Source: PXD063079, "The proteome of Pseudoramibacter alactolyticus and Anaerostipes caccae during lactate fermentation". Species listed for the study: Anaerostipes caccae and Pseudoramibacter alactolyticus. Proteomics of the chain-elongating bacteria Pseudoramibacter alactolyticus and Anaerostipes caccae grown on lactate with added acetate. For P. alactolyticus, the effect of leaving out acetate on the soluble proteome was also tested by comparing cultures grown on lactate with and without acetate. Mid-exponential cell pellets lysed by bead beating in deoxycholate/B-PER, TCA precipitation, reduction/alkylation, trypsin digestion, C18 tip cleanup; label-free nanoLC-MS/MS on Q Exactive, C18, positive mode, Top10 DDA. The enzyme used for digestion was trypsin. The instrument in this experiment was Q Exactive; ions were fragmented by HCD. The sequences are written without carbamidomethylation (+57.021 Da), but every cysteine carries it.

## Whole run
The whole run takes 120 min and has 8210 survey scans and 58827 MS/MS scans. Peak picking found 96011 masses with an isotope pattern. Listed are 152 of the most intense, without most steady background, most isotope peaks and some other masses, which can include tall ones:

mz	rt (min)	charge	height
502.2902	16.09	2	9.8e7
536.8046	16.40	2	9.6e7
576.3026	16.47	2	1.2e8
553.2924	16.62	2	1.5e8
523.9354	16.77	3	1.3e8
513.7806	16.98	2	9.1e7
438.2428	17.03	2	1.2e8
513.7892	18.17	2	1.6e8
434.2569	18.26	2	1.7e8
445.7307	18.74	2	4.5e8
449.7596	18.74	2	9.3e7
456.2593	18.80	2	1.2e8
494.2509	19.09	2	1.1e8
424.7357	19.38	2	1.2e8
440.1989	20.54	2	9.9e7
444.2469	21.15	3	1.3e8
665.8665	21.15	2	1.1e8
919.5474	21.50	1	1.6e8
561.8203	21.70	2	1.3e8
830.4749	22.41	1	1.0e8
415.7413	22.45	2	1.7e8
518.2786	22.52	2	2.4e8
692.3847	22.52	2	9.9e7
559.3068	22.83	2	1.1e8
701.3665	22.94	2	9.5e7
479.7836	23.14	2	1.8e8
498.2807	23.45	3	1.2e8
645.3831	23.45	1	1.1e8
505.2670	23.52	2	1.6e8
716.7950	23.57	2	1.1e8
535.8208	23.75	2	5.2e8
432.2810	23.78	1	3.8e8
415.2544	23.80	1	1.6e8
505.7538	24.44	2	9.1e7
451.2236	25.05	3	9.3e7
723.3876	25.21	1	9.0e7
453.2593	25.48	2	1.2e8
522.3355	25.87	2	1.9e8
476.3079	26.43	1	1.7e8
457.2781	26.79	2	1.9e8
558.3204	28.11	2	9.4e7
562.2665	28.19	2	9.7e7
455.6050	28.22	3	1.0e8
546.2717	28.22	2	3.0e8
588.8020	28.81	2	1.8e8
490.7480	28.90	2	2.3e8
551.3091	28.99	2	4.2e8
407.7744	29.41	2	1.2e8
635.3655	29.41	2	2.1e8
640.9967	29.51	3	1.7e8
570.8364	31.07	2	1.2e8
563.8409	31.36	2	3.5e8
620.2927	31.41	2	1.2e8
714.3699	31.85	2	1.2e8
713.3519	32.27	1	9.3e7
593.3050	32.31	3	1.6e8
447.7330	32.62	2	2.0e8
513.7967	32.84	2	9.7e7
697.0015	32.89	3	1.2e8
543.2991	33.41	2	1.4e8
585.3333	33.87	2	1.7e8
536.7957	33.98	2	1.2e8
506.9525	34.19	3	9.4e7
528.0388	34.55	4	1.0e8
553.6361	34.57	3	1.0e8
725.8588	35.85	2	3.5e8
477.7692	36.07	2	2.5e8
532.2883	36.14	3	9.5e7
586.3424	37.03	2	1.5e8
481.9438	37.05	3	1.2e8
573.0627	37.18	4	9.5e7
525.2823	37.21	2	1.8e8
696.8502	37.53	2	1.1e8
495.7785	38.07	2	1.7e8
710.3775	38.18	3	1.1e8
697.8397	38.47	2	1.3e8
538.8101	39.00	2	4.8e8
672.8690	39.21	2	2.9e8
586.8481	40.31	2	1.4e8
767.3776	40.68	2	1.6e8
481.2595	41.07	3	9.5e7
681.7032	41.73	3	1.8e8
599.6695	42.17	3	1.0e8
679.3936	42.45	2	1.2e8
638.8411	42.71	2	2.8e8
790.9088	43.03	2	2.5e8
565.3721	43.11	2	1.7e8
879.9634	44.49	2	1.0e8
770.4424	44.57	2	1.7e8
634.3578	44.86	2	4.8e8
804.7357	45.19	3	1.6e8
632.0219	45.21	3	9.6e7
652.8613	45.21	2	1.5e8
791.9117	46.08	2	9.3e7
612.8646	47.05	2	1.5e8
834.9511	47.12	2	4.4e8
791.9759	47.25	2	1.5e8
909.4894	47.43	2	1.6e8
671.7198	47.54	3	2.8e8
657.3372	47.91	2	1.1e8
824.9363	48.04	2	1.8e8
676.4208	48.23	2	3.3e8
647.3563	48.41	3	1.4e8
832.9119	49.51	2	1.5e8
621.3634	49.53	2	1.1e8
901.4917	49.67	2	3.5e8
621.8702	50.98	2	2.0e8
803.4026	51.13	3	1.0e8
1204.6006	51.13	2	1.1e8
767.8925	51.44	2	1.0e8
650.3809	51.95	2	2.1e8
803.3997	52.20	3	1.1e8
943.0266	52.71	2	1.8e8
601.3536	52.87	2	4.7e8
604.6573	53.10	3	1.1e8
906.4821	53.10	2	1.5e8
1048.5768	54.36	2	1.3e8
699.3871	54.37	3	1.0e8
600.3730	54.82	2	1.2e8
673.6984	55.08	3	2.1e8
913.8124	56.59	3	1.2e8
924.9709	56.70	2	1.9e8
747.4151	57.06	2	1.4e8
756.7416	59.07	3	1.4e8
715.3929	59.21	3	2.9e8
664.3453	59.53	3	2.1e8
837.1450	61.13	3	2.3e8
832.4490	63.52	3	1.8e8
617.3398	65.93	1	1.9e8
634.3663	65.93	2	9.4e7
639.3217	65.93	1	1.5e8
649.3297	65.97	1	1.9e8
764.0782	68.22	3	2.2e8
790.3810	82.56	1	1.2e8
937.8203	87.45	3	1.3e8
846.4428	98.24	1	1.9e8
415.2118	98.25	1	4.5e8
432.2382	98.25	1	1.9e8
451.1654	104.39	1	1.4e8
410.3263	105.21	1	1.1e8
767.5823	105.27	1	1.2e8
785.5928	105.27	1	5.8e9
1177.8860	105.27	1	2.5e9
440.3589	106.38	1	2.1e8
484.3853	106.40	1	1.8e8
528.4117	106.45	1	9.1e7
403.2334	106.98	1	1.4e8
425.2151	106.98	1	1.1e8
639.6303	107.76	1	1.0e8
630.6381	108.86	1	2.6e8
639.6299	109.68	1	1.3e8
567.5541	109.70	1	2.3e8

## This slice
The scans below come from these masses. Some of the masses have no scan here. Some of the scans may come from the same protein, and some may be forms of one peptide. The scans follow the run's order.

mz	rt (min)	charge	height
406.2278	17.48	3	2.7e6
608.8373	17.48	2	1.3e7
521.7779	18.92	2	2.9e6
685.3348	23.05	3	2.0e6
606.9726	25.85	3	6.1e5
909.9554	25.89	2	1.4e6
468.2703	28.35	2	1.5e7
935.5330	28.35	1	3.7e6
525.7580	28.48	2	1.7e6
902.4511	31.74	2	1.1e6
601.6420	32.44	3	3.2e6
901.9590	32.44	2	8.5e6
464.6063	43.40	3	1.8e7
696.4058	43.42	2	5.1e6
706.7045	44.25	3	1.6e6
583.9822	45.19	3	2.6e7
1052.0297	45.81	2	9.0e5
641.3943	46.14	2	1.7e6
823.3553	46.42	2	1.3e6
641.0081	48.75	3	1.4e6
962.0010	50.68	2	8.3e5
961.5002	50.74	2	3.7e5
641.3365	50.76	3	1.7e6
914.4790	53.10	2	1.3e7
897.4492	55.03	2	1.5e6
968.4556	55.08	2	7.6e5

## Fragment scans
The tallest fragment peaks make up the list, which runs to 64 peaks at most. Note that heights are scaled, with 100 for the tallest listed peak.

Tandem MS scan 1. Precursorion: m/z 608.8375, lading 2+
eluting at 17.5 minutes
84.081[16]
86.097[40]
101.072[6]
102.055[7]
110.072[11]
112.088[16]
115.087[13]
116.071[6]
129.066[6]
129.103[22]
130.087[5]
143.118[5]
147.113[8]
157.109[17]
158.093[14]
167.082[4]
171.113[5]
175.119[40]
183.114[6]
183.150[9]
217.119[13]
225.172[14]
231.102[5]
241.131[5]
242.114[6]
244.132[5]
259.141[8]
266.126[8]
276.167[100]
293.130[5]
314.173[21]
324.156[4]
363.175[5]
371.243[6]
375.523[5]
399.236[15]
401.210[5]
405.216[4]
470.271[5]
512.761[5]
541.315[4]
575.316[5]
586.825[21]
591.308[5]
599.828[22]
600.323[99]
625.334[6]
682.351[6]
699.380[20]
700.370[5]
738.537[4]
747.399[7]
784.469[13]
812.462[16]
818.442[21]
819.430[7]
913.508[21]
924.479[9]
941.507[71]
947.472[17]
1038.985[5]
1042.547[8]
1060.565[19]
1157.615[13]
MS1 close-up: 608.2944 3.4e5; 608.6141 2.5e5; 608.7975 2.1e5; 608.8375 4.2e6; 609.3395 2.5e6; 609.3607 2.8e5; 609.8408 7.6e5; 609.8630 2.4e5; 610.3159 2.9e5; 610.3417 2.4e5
Marked peaks:
175.119 → y1
276.167 → y2
405.216 → y3
575.316 → y5
747.399 → y7
818.442 → y8
947.472 → y9
1060.565 → y10
399.236 → b3
470.271 → b4
541.315 → b5
699.380 → b7
812.462 → b8
941.507 → b9
1042.547 → b10
157.109 → y1-H2O
158.093 → y1-NH3
259.141 → y2-NH3
401.210 → y8-NH3²⁺
625.334 → b6-NH3
682.351 → b7-NH3
924.479 → b9-NH3
371.243 → a3
784.469 → a8
913.508 → a9
599.828 → precursor-H2O²⁺
600.323 → precursor-NH3²⁺
143.118 → GI-CO internal
171.113 → GI internal
314.173 → IEA internal
86.097 → immonium L/I
102.055 → immonium E
112.088 → immonium R-NH3
Possible identities:
1) RIEAATGIETR (very strong, 99%)
Source protein: ATP-dependent 6-phosphofructokinase (pfkA, B0MAK6, Anaerostipes caccae)

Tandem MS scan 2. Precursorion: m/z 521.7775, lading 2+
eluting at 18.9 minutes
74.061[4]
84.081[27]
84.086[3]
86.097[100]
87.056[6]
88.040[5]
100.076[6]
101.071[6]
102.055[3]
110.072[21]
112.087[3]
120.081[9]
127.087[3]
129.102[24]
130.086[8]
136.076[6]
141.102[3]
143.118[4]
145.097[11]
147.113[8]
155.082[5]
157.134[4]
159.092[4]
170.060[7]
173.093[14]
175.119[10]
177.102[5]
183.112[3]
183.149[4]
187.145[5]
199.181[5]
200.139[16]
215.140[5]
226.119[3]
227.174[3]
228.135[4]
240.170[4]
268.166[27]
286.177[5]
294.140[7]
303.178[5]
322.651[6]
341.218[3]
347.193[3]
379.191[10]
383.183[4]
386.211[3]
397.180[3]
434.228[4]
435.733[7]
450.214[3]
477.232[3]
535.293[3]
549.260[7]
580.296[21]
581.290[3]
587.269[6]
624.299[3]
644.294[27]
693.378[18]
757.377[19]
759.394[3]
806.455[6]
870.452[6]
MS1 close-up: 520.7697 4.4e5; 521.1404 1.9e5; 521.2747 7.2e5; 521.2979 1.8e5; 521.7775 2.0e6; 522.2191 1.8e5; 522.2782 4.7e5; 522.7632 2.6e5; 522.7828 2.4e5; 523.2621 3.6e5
Marked peaks:
175.119 → y1
303.178 → y2
450.214 → y3
587.269 → y4
294.140 → y4²⁺
644.294 → y5
322.651 → y5²⁺
757.377 → y6
379.191 → y6²⁺
435.733 → y7²⁺
173.093 → b2
286.177 → b3
580.296 → y5-CH4SO
693.378 → y6-CH4SO
347.193 → y6-CH4SO²⁺
155.082 → b2-H2O
268.166 → b3-H2O
145.097 → a2
187.145 → TI-CO internal
199.181 → IL-CO internal
215.140 → TI internal
227.174 → IL internal
74.061 → immonium T
86.097 → immonium L/I
101.071 → immonium Q
110.072 → immonium H
112.087 → immonium R-NH3
Possible identities:
1) ATILGHM(ox)QR (very strong, 99%)
Source protein: ATP-dependent 6-phosphofructokinase (pfkA, B0MAK6, Anaerostipes caccae)

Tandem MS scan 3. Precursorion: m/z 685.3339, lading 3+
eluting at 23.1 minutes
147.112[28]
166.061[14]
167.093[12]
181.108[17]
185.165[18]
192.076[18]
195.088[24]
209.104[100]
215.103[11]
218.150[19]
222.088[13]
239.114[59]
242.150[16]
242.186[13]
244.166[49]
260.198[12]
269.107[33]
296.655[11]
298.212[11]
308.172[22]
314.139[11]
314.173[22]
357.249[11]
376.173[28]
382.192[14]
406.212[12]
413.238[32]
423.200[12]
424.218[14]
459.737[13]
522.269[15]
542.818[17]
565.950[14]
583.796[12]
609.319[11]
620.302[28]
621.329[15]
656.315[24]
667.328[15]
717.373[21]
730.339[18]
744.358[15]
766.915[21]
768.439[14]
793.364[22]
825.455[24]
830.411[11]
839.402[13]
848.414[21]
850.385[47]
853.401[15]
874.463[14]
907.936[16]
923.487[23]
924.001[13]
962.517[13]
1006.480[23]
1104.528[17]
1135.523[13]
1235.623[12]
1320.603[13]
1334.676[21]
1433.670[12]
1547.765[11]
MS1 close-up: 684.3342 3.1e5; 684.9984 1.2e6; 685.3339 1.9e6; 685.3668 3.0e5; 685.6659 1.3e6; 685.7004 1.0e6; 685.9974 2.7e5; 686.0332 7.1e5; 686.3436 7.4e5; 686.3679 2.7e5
Marked peaks:
147.112 → y1
218.150 → y2
406.212 → y4
656.315 → y6
793.364 → y7
850.385 → y8
1006.480 → y10
1135.523 → y11
1320.603 → y13
1433.670 → y14
839.402 → y16²⁺
907.936 → y17²⁺
239.114 → b2
376.173 → b3
620.302 → b5
424.218 → b7²⁺
459.737 → b8²⁺
1104.528 → b10
830.411 → b7-NH3
382.192 → HMI internal
Possible identities:
1) THHMIINAEGVGHSYGMAK via the M+1 peak (very strong, 99%)
Source protein: ATP-dependent 6-phosphofructokinase (pfkA, B0MAK6, Anaerostipes caccae)

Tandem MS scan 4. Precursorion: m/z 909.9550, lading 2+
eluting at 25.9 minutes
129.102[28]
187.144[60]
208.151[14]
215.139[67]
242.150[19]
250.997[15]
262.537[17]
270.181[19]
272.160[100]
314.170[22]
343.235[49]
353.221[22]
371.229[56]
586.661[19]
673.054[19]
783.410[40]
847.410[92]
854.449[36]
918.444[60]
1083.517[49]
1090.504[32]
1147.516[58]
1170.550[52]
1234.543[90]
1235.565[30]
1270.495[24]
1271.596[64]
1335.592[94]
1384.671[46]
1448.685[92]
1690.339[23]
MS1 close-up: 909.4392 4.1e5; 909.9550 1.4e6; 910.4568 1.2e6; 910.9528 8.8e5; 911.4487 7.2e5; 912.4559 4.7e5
Marked peaks:
847.410 → y8
918.444 → y9
1090.504 → y11
1147.516 → y12
1234.543 → y13
1335.592 → y14
1448.685 → y15
215.139 → b2
272.160 → b3
371.229 → b4
783.410 → y8-CH4SO
854.449 → y9-CH4SO
1083.517 → y12-CH4SO
1170.550 → y13-CH4SO
1271.596 → y14-CH4SO
353.221 → b4-H2O
187.144 → a2
343.235 → a4
270.181 → IGV internal
Possible identities:
1) TIGVLTSGGDAPAM(ox)NAATR (very strong, 99%)
Source protein: ATP-dependent 6-phosphofructokinase (pfkA, B0MAK6, Anaerostipes caccae)

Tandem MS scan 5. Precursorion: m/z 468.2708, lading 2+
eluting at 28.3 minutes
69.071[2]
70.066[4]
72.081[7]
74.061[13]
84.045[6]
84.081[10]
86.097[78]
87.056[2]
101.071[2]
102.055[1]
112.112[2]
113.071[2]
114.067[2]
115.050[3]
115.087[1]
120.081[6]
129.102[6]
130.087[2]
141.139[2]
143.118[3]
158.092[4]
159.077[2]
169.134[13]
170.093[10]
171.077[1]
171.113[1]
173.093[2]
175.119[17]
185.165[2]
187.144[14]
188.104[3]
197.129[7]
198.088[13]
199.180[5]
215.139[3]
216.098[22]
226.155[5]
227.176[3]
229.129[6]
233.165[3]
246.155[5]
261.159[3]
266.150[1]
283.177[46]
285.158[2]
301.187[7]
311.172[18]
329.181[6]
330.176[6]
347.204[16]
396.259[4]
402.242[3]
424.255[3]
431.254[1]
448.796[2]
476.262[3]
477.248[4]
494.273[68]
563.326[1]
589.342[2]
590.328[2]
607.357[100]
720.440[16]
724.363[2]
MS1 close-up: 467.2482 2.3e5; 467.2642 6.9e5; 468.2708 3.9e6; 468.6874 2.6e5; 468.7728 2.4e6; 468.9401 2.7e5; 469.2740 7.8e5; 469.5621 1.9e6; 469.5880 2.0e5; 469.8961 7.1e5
Marked peaks:
175.119 → y1
246.155 → y2
347.204 → y3
494.273 → y4
607.357 → y5
720.440 → y6
115.050 → b2
216.098 → b3
329.181 → b4
158.092 → y1-NH3
229.129 → y2-NH3
330.176 → y3-NH3
476.262 → y4-H2O
477.248 → y4-NH3
590.328 → y5-NH3
402.242 → y7-H2O²⁺
198.088 → b3-H2O
311.172 → b4-H2O
424.255 → b5-H2O
87.056 → a2
188.104 → a3
301.187 → a4
159.077 → GT internal
173.093 → TA internal
187.144 → TI-CO internal
197.129 → TI-H2O internal
199.180 → IL-CO internal
215.139 → TI internal
227.176 → IL internal
233.165 → LF-CO internal
261.159 → LF internal
74.061 → immonium T
86.097 → immonium L/I
120.081 → immonium F
Possible identities:
1) GGTILFTAR (very strong, 99%)
Source protein: ATP-dependent 6-phosphofructokinase (pfkA, B0MAK6, Anaerostipes caccae)

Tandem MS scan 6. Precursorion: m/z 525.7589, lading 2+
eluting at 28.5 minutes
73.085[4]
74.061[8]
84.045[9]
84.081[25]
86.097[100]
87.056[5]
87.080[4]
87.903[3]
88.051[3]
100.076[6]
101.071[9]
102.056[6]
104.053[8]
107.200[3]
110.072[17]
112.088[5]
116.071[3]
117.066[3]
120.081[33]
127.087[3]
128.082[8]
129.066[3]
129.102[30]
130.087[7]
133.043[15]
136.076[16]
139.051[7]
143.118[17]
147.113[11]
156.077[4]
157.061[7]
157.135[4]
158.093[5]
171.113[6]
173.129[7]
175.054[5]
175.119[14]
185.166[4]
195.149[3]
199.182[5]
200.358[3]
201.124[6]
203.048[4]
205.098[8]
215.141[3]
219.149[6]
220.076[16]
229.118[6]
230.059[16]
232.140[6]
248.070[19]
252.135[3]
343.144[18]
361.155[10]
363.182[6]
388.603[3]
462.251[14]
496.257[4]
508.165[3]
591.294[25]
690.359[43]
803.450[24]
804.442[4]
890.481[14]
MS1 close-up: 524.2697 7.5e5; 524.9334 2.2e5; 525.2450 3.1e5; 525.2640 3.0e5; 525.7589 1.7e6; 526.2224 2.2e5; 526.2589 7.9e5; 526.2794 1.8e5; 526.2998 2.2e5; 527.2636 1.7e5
Marked peaks:
175.119 → y1
232.140 → y2
363.182 → y3
462.251 → y4
591.294 → y5
690.359 → y6
803.450 → y7
890.481 → y8
248.070 → b2
361.155 → b3
158.093 → y1-NH3
230.059 → b2-H2O
343.144 → b3-H2O
133.043 → a1
220.076 → a2
173.129 → SI-CO internal
201.124 → SI internal
229.118 → VE internal
84.045 → immonium E-H2O
86.097 → immonium L/I
102.056 → immonium E
104.053 → immonium M
112.088 → immonium R-NH3
Possible identities:
1) CSIVEVMGR (very strong, 99%)
Source protein: ATP-dependent 6-phosphofructokinase (pfkA, B0MAK6, Anaerostipes caccae)

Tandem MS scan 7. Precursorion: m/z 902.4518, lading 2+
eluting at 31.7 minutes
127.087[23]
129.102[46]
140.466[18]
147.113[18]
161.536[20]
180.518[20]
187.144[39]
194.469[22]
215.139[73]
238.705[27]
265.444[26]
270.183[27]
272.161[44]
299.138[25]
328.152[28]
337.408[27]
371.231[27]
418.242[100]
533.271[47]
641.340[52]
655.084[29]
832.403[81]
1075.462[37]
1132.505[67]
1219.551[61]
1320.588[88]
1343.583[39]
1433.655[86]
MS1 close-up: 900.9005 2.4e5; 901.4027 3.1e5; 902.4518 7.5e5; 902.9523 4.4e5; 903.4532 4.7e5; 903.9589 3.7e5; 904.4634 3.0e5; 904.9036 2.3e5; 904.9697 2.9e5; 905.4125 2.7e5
Against scan 4, this peptide measures about 15.01 Da lighter. The peaks in common include that scan's b2, b3 and b4. Shifted by that mass: scan 4's y8 to 832.403, y12 to 1132.505, y13 to 1219.551, y14 to 1320.588, y15 to 1433.655.
Marked peaks:
418.242 → y4
533.271 → y5
832.403 → y8
1132.505 → y12
1219.551 → y13
1320.588 → y14
1433.655 → y15
215.139 → b2
272.161 → b3
371.231 → b4
187.144 → a2
270.183 → IGV internal
Possible identities:
1) TIGVLTSGGDAPAMN(deam)AATR (very strong, 99%)
Source protein: ATP-dependent 6-phosphofructokinase (pfkA, B0MAK6, Anaerostipes caccae)

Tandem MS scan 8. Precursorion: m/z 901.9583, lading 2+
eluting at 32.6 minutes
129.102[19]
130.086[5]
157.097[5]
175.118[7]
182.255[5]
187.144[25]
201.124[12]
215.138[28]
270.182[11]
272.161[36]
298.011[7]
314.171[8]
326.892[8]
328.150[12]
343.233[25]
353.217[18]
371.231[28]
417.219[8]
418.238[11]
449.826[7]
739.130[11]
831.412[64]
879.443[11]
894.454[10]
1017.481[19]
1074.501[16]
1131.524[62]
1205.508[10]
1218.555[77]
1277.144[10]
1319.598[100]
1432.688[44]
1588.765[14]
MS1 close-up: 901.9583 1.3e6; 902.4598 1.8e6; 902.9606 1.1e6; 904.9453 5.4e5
Relative to scan 7, this peptide measures about 0.99 Da lighter. The peaks in common include that scan's b2, b3, b4 and y4. Moved by the same mass: that scan's y8 to 831.412, y12 to 1131.524, y13 to 1218.555, y14 to 1319.598, y15 to 1432.688.
Marked peaks:
175.118 → y1
418.238 → y4
831.412 → y8
1017.481 → y10
1074.501 → y11
1131.524 → y12
1218.555 → y13
1319.598 → y14
1432.688 → y15
1588.765 → y17
215.138 → b2
272.161 → b3
371.231 → b4
353.217 → b4-H2O
187.144 → a2
343.233 → a4
129.102 → GV-CO internal
157.097 → GV internal
270.182 → IGV internal
Possible identities:
1) TIGVLTSGGDAPAMNAATR (very strong, 99%)
Source protein: ATP-dependent 6-phosphofructokinase (pfkA, B0MAK6, Anaerostipes caccae)

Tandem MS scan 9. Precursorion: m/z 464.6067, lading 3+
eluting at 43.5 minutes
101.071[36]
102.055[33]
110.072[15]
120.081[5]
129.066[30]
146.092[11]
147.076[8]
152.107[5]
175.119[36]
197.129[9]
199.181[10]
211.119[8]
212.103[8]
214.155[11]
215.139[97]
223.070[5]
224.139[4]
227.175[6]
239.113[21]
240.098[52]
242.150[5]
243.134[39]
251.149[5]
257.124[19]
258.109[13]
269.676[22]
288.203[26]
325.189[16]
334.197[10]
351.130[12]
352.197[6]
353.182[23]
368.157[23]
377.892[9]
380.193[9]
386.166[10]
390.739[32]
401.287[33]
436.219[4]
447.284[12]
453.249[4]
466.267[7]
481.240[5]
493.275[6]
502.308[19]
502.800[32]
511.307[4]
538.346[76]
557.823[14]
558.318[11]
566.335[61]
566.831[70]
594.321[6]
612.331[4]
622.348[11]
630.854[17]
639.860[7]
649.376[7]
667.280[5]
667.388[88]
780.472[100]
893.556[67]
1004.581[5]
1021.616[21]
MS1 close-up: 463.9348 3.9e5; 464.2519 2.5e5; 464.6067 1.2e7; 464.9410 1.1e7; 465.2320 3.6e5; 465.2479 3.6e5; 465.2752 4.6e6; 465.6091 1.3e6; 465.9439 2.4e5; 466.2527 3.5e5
Marked peaks:
175.119 → y1
288.203 → y2
401.287 → y3
538.346 → y4
269.676 → y4²⁺
667.388 → y5
334.197 → y5²⁺
780.472 → y6
390.739 → y6²⁺
893.556 → y7
447.284 → y7²⁺
1021.616 → y8
511.307 → y8²⁺
639.860 → y10²⁺
243.134 → b2
612.331 → b5
649.376 → y5-H2O
325.189 → y5-H2O²⁺
1004.581 → y8-NH3
502.308 → y8-H2O²⁺
502.800 → y8-NH3²⁺
566.335 → y9-H2O²⁺
566.831 → y9-NH3²⁺
630.854 → y10-H2O²⁺
353.182 → b3-H2O
481.240 → b4-H2O
594.321 → b5-H2O
215.139 → a2
199.181 → II-CO internal
214.155 → QI-CO internal
227.175 → II internal
240.098 → EQ-H2O internal
242.150 → QI internal
251.149 → HL internal
257.124 → QQ internal
258.109 → EQ internal
368.157 → EQQ-H2O internal
380.193 → IEH internal
386.166 → EQQ internal
493.275 → IIEH internal
101.071 → immonium Q
102.055 → immonium E
110.072 → immonium H
Possible identities:
1) LEQQIIEHLLR (very strong, 99%)
Source protein: ATP-dependent 6-phosphofructokinase (pfkA, B0MAK6, Anaerostipes caccae)

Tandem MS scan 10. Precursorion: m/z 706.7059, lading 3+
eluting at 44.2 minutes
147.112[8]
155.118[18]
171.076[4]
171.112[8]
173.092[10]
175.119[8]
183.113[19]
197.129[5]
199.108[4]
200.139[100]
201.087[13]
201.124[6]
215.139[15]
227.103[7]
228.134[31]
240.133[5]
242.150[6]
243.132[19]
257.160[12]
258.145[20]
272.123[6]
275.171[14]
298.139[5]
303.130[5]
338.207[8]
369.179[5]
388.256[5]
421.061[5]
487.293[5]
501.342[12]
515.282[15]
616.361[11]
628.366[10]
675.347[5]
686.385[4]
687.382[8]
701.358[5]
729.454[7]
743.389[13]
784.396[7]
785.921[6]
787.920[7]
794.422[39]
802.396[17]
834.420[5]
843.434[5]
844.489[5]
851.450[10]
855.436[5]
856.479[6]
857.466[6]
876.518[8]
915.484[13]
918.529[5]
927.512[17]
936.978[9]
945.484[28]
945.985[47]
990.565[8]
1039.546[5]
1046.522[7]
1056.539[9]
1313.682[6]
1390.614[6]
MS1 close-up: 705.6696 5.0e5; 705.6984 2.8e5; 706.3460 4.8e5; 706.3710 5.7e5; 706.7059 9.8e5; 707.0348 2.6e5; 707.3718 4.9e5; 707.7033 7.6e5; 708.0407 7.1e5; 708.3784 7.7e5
Marked peaks:
147.112 → y1
275.171 → y2
388.256 → y3
501.342 → y4
616.361 → y5
729.454 → y6
876.518 → y7
990.565 → y8
794.422 → y13²⁺
851.450 → y14²⁺
945.484 → y16²⁺
228.134 → b2
257.160 → y2-H2O
258.145 → y2-NH3
936.978 → y16-NH3²⁺
298.139 → b3-NH3
200.139 → a2
183.113 → IS-H2O internal
199.108 → PE-CO internal
201.124 → IS internal
227.103 → PE internal
242.150 → IQ internal
303.130 → STN internal
945.985 → y16²⁺ iso1
Possible identities:
1) NISTNPEENKNFLDLIQK via the M+1 peak (very strong, 99%)
Source protein: PTS system sorbose subfamily IIB component (ANACAC_02214, B0MFW4, Anaerostipes caccae)

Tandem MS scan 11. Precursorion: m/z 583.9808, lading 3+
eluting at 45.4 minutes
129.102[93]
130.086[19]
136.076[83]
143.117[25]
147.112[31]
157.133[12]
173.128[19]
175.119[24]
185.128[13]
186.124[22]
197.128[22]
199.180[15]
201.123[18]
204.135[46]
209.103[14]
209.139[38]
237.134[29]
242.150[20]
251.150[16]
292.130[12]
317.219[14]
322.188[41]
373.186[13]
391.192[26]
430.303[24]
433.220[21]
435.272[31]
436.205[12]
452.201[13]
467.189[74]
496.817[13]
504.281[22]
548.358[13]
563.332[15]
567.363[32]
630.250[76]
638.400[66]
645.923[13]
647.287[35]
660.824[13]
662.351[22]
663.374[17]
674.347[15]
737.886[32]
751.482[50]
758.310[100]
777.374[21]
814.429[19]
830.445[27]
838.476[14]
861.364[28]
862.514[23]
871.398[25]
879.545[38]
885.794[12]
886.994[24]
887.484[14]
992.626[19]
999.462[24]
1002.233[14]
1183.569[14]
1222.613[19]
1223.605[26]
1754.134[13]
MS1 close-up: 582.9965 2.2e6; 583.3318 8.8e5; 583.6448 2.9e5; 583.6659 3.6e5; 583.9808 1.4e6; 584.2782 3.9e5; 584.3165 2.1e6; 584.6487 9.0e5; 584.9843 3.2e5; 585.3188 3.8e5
Marked peaks:
147.112 → y1
204.135 → y2
317.219 → y3
430.303 → y4
567.363 → y5
638.400 → y6
751.482 → y7
879.545 → y8
992.626 → y9
496.817 → y9²⁺
237.134 → b2
467.189 → b4
630.250 → b5
758.310 → b6
871.398 → b7
436.205 → b7²⁺
999.462 → b8
1183.569 → b10
660.824 → b11²⁺
129.102 → y1-H2O
130.086 → y1-NH3
186.124 → y2-H2O
862.514 → y8-NH3
209.139 → a2
157.133 → IA-CO internal
185.128 → IA internal
209.103 → AH internal
242.150 → QL internal
251.150 → HL internal
292.130 → YQ internal
322.188 → IAH internal
435.272 → IAHL internal
136.076 → immonium Y
Possible identities:
1) HVDDYQLQIAHLLGK (very strong, 99%)
Source protein: ATP-dependent 6-phosphofructokinase (pfkA, B0MAK6, Anaerostipes caccae)

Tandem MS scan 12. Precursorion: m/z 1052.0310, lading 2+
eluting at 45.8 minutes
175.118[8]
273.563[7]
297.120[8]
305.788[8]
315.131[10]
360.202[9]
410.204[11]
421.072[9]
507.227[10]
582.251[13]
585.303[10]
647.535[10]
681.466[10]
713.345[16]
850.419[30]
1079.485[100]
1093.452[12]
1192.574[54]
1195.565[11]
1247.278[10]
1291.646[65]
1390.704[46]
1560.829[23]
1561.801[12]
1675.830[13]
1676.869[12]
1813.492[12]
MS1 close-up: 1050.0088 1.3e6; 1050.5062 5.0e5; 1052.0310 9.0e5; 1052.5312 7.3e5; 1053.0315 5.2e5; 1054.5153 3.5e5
Marked peaks:
175.118 → y1
850.419 → y8
1079.485 → y11
1192.574 → y12
1291.646 → y13
1390.704 → y14
1560.829 → y16
1675.830 → y17
315.131 → b3
713.345 → b7
297.120 → b3-H2O
410.204 → b4-H2O
582.251 → b6-H2O
Possible identities:
1) EQGIDGLVVIGGDGSFQGAQR (strong, 90%)
Source protein: ATP-dependent 6-phosphofructokinase (pfkA, B0MAK6, Anaerostipes caccae)

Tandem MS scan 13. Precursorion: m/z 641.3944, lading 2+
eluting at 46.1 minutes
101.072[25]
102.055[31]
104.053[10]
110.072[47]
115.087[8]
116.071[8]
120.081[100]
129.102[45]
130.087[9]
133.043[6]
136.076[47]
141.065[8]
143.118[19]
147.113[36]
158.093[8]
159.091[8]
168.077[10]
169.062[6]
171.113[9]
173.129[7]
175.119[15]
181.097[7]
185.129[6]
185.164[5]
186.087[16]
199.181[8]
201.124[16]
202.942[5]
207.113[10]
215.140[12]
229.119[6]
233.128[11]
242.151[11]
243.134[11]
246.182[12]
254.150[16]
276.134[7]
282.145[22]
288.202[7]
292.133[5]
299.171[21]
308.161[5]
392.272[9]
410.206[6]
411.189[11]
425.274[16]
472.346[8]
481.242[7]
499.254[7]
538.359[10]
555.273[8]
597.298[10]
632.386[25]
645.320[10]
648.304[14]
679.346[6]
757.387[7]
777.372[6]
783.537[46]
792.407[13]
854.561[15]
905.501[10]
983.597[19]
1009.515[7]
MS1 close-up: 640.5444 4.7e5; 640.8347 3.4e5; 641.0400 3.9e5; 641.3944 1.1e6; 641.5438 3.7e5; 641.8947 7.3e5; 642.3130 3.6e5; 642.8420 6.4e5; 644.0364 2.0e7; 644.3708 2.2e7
Marked peaks:
147.113 → y1
246.182 → y2
472.346 → y4
783.537 → y7
392.272 → y7²⁺
854.561 → y8
983.597 → y9
186.087 → b2
299.171 → b3
499.254 → b5
129.102 → y1-H2O
130.087 → y1-NH3
168.077 → b2-H2O
169.062 → b2-NH3
282.145 → b3-NH3
410.206 → b4-H2O
411.189 → b4-NH3
481.242 → b5-H2O
679.346 → b7-H2O
905.501 → b9-H2O
101.072 → a1
158.093 → a2
632.386 → precursor-H2O²⁺
425.274 → PTIL internal
538.359 → PTILL internal
102.055 → immonium E
Possible identities:
1) QGLEAPTILLVK (very strong, 99%)
Source protein: PTS system sorbose subfamily IIB component (ANACAC_02214, B0MFW4, Anaerostipes caccae)

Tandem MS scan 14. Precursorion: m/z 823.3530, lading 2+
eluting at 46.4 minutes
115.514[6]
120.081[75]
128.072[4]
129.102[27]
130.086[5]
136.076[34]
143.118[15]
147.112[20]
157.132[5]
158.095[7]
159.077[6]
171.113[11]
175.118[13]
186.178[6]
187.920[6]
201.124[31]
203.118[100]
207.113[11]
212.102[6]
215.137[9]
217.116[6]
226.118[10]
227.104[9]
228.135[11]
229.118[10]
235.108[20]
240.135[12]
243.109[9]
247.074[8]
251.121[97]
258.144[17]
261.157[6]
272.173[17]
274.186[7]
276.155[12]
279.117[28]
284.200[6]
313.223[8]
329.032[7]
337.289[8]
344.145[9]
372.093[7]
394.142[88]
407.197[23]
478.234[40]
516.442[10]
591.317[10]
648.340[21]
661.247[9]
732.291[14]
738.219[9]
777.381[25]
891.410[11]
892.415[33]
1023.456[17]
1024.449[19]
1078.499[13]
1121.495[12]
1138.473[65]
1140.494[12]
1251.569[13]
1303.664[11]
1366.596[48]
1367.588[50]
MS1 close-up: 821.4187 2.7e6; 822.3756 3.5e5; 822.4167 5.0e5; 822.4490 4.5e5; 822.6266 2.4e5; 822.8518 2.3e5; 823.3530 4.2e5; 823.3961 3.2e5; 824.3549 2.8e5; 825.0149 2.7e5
Marked peaks:
147.112 → y1
276.155 → y2
407.197 → y3
478.234 → y4
591.317 → y5
648.340 → y6
777.381 → y7
892.415 → y8
1023.456 → y9
1138.473 → y10
1251.569 → y11
1366.596 → y12
279.117 → b2
394.142 → b3
129.102 → y1-H2O
130.086 → y1-NH3
258.144 → y2-H2O
251.121 → a2
143.118 → GL-CO internal
171.113 → GL internal
201.124 → DI-CO internal
229.118 → DI internal
247.074 → MD internal
344.145 → DID internal
120.081 → immonium F
1367.588 → y12 iso1
Possible identities:
1) FMDIDMDEGLAMEK via the M+1 peak (very strong, 99%)
Source protein: ATP-dependent 6-phosphofructokinase (pfkA, B0MAK6, Anaerostipes caccae)

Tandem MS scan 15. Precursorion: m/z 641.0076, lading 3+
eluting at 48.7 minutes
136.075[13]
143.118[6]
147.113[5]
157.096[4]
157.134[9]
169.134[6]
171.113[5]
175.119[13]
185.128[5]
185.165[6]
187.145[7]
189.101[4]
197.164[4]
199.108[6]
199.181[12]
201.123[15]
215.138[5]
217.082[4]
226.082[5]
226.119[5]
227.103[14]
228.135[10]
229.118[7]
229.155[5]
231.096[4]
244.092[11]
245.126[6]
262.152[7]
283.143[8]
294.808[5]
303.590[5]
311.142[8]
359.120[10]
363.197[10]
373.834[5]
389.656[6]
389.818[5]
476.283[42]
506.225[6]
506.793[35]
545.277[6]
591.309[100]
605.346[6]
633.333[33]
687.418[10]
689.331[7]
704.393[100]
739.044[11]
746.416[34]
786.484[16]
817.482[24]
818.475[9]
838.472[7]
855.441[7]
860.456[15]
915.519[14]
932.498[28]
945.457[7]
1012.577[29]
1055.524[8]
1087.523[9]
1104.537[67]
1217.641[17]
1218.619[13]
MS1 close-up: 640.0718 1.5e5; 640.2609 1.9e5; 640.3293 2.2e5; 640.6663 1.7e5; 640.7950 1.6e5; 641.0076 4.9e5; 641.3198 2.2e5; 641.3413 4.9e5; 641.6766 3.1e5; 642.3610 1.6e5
Marked peaks:
175.119 → y1
262.152 → y2
363.197 → y3
476.283 → y4
591.309 → y5
704.393 → y6
817.482 → y7
932.498 → y8
633.333 → b6
746.416 → b7
860.456 → b8
1104.537 → b10
245.126 → y2-NH3
1087.523 → b10-NH3
143.118 → GL-CO internal
171.113 → GL internal
187.145 → LT-CO internal
201.123 → DI-CO internal
215.138 → LT internal
226.082 → NE-H2O internal
228.135 → LN internal
229.118 → DI internal
244.092 → NE internal
359.120 → NED internal
136.075 → immonium Y
Possible identities:
1) KGYNGLLNEDIIDLTSR (very strong, 99%)
Source protein: ATP-dependent 6-phosphofructokinase (pfkA, B0MAK6, Anaerostipes caccae)
Probably co-isolated: VGLPEVITNIAR (2+), giving b2 157.096, y6 687.418, y7 786.484, y8 915.519, y9 1012.577

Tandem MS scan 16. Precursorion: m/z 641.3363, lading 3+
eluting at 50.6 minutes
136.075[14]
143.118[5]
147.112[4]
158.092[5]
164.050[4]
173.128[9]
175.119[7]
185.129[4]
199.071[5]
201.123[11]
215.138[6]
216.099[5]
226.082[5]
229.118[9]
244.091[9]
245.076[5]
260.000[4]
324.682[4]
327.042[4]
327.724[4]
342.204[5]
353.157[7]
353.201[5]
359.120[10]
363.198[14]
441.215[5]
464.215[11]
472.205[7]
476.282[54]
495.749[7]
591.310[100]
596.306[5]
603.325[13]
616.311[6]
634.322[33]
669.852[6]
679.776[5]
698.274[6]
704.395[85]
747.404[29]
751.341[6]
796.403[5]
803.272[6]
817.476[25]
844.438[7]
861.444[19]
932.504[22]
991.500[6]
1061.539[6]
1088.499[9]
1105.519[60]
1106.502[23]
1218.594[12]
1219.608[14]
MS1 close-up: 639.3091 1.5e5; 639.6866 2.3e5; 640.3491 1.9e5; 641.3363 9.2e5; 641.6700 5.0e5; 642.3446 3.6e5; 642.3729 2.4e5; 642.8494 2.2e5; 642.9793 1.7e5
Compared with scan 15, the neutral mass is about 0.99 Da heavier. Shared peaks include that scan's y1, y3, y4, y5, y6, y7 and y8. Moved by the same mass: that scan's b6 to 634.322, b7 to 747.404, b8 to 861.444, b10 to 1105.519.
Marked peaks:
175.119 → y1
363.198 → y3
476.282 → y4
591.310 → y5
704.395 → y6
817.476 → y7
932.504 → y8
1061.539 → y9
464.215 → b4
634.322 → b6
747.404 → b7
861.444 → b8
495.749 → b9²⁺
1105.519 → b10
1218.594 → b11
158.092 → y1-NH3
616.311 → b6-H2O
1088.499 → b10-NH3
201.123 → DI-CO internal
215.138 → LT internal
216.099 → NE-CO internal
226.082 → NE-H2O internal
229.118 → DI internal
244.091 → NE internal
245.076 → ED internal
342.204 → DII internal
359.120 → NED internal
472.205 → LNED internal
136.075 → immonium Y
1219.608 → b11 iso1
Possible identities:
1) KGYN(deam)GLLNEDIIDLTSR (strong, 95%)
Source protein: ATP-dependent 6-phosphofructokinase (pfkA, B0MAK6, Anaerostipes caccae)

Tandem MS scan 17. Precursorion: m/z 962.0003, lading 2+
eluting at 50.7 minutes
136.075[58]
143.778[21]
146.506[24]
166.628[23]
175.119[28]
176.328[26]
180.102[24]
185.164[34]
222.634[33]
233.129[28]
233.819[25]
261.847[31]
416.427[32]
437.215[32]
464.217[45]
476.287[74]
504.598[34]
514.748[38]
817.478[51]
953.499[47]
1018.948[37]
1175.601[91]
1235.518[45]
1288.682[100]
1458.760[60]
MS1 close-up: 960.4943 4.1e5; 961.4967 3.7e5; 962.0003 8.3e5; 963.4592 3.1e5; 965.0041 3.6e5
Marked peaks:
175.119 → y1
476.287 → y4
817.478 → y7
1175.601 → y10
1288.682 → y11
1458.760 → y13
464.217 → b4
136.075 → immonium Y
Possible identities:
1) KGYN(deam)GLLNEDIIDLTSR via the M+1 peak (strong, 85%)
2) none of these (very weak, 15%)
Source protein: ATP-dependent 6-phosphofructokinase (pfkA, B0MAK6, Anaerostipes caccae)

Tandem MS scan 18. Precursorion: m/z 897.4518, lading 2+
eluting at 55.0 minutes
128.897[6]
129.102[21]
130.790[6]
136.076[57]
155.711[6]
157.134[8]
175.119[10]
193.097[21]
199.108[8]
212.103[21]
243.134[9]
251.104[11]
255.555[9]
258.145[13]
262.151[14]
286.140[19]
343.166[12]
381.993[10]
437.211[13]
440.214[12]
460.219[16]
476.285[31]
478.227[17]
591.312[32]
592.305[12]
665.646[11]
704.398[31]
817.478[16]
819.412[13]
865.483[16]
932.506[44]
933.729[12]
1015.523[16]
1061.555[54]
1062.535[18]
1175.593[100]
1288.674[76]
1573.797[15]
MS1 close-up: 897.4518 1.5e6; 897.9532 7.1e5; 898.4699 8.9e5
Compared with scan 16, the neutral mass is about 128.10 Da lighter. Recurring here: scan 16's y1, y4, y5, y6, y7, y8 and y9.
Marked peaks:
175.119 → y1
262.151 → y2
476.285 → y4
591.312 → y5
704.398 → y6
817.478 → y7
932.506 → y8
1061.555 → y9
1175.593 → y10
1288.674 → y11
1573.797 → y14
193.097 → a2
286.140 → N(deam)GL internal
136.076 → immonium Y
Possible identities:
1) GYN(deam)GLLNEDIIDLTSR (strong, 90%)
Source protein: ATP-dependent 6-phosphofructokinase (pfkA, B0MAK6, Anaerostipes caccae)

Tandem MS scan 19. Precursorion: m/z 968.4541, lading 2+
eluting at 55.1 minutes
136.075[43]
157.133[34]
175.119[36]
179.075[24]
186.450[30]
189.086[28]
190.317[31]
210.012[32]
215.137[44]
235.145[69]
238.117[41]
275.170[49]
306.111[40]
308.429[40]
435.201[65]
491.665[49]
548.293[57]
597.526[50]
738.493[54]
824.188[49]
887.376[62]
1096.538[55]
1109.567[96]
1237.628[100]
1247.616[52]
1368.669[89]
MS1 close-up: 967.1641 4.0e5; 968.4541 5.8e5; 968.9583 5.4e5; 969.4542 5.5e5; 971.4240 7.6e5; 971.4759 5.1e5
Marked peaks:
275.170 → y3
435.201 → y4
548.293 → y5
1109.567 → y10
1237.628 → y12
1368.669 → y13
235.145 → a2
306.111 → ASM(ox) internal
136.075 → immonium Y
Possible identities:
1) VYASM(ox)MGAYAVDLLCAGK (strong, 85%)
2) none of these (very weak, 15%)
Source protein: ATP-dependent 6-phosphofructokinase (pfkA, B0MAK6, Anaerostipes caccae)

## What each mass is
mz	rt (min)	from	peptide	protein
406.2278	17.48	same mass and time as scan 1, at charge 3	RIEAATGIETR	pfkA
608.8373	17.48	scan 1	RIEAATGIETR	pfkA
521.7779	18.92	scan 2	ATILGHM(ox)QR	pfkA
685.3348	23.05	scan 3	THHMIINAEGVGHSYGMAK via the M+1 peak	pfkA
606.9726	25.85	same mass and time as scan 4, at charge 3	TIGVLTSGGDAPAM(ox)NAATR	pfkA
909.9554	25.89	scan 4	TIGVLTSGGDAPAM(ox)NAATR	pfkA
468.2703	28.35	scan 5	GGTILFTAR	pfkA
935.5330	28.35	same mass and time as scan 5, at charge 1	GGTILFTAR	pfkA
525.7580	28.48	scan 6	CSIVEVMGR	pfkA
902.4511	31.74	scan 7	TIGVLTSGGDAPAMN(deam)AATR	pfkA
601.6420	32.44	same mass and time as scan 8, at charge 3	TIGVLTSGGDAPAMNAATR	pfkA
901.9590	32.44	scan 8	TIGVLTSGGDAPAMNAATR	pfkA
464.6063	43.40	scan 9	LEQQIIEHLLR	pfkA
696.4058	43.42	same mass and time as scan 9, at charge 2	LEQQIIEHLLR	pfkA
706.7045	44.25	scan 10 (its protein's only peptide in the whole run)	NISTNPEENKNFLDLIQK via the M+1 peak	PTS system sorbose subfamily IIB component (B0MFW4) (rests on one peptide)
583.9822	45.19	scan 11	HVDDYQLQIAHLLGK	pfkA
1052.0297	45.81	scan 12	EQGIDGLVVIGGDGSFQGAQR	pfkA
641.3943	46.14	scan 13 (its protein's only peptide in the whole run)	QGLEAPTILLVK	PTS system sorbose subfamily IIB component (B0MFW4) (rests on one peptide)
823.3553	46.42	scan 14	FMDIDMDEGLAMEK via the M+1 peak	pfkA
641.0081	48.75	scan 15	KGYNGLLNEDIIDLTSR	pfkA
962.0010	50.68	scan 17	KGYN(deam)GLLNEDIIDLTSR via the M+1 peak	pfkA
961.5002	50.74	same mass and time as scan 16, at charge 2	KGYN(deam)GLLNEDIIDLTSR	pfkA
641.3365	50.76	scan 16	KGYN(deam)GLLNEDIIDLTSR	pfkA
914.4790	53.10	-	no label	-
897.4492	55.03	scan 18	GYN(deam)GLLNEDIIDLTSR	pfkA
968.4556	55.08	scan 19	VYASM(ox)MGAYAVDLLCAGK	pfkA

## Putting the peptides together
- Scans 1, 2, 3, 4, 5, 6, 7, 8, 9, 11, 12, 14, 15, 16, 17, 18 and 19: 13 peptides of ATP-dependent 6-phosphofructokinase (pfkA, B0MAK6, Anaerostipes caccae). These scans cover residues 8-26, 44-60, 69-77, 96-116, 168-176, 207-217, 224-262, 272-289 and 301-329 of its 329 residues.
- Scans 10 and 13: 2 peptides of PTS system sorbose subfamily IIB component (ANACAC_02214, B0MFW4, Anaerostipes caccae). These scans cover residues 72-83 and 118-135 of its 158 residues.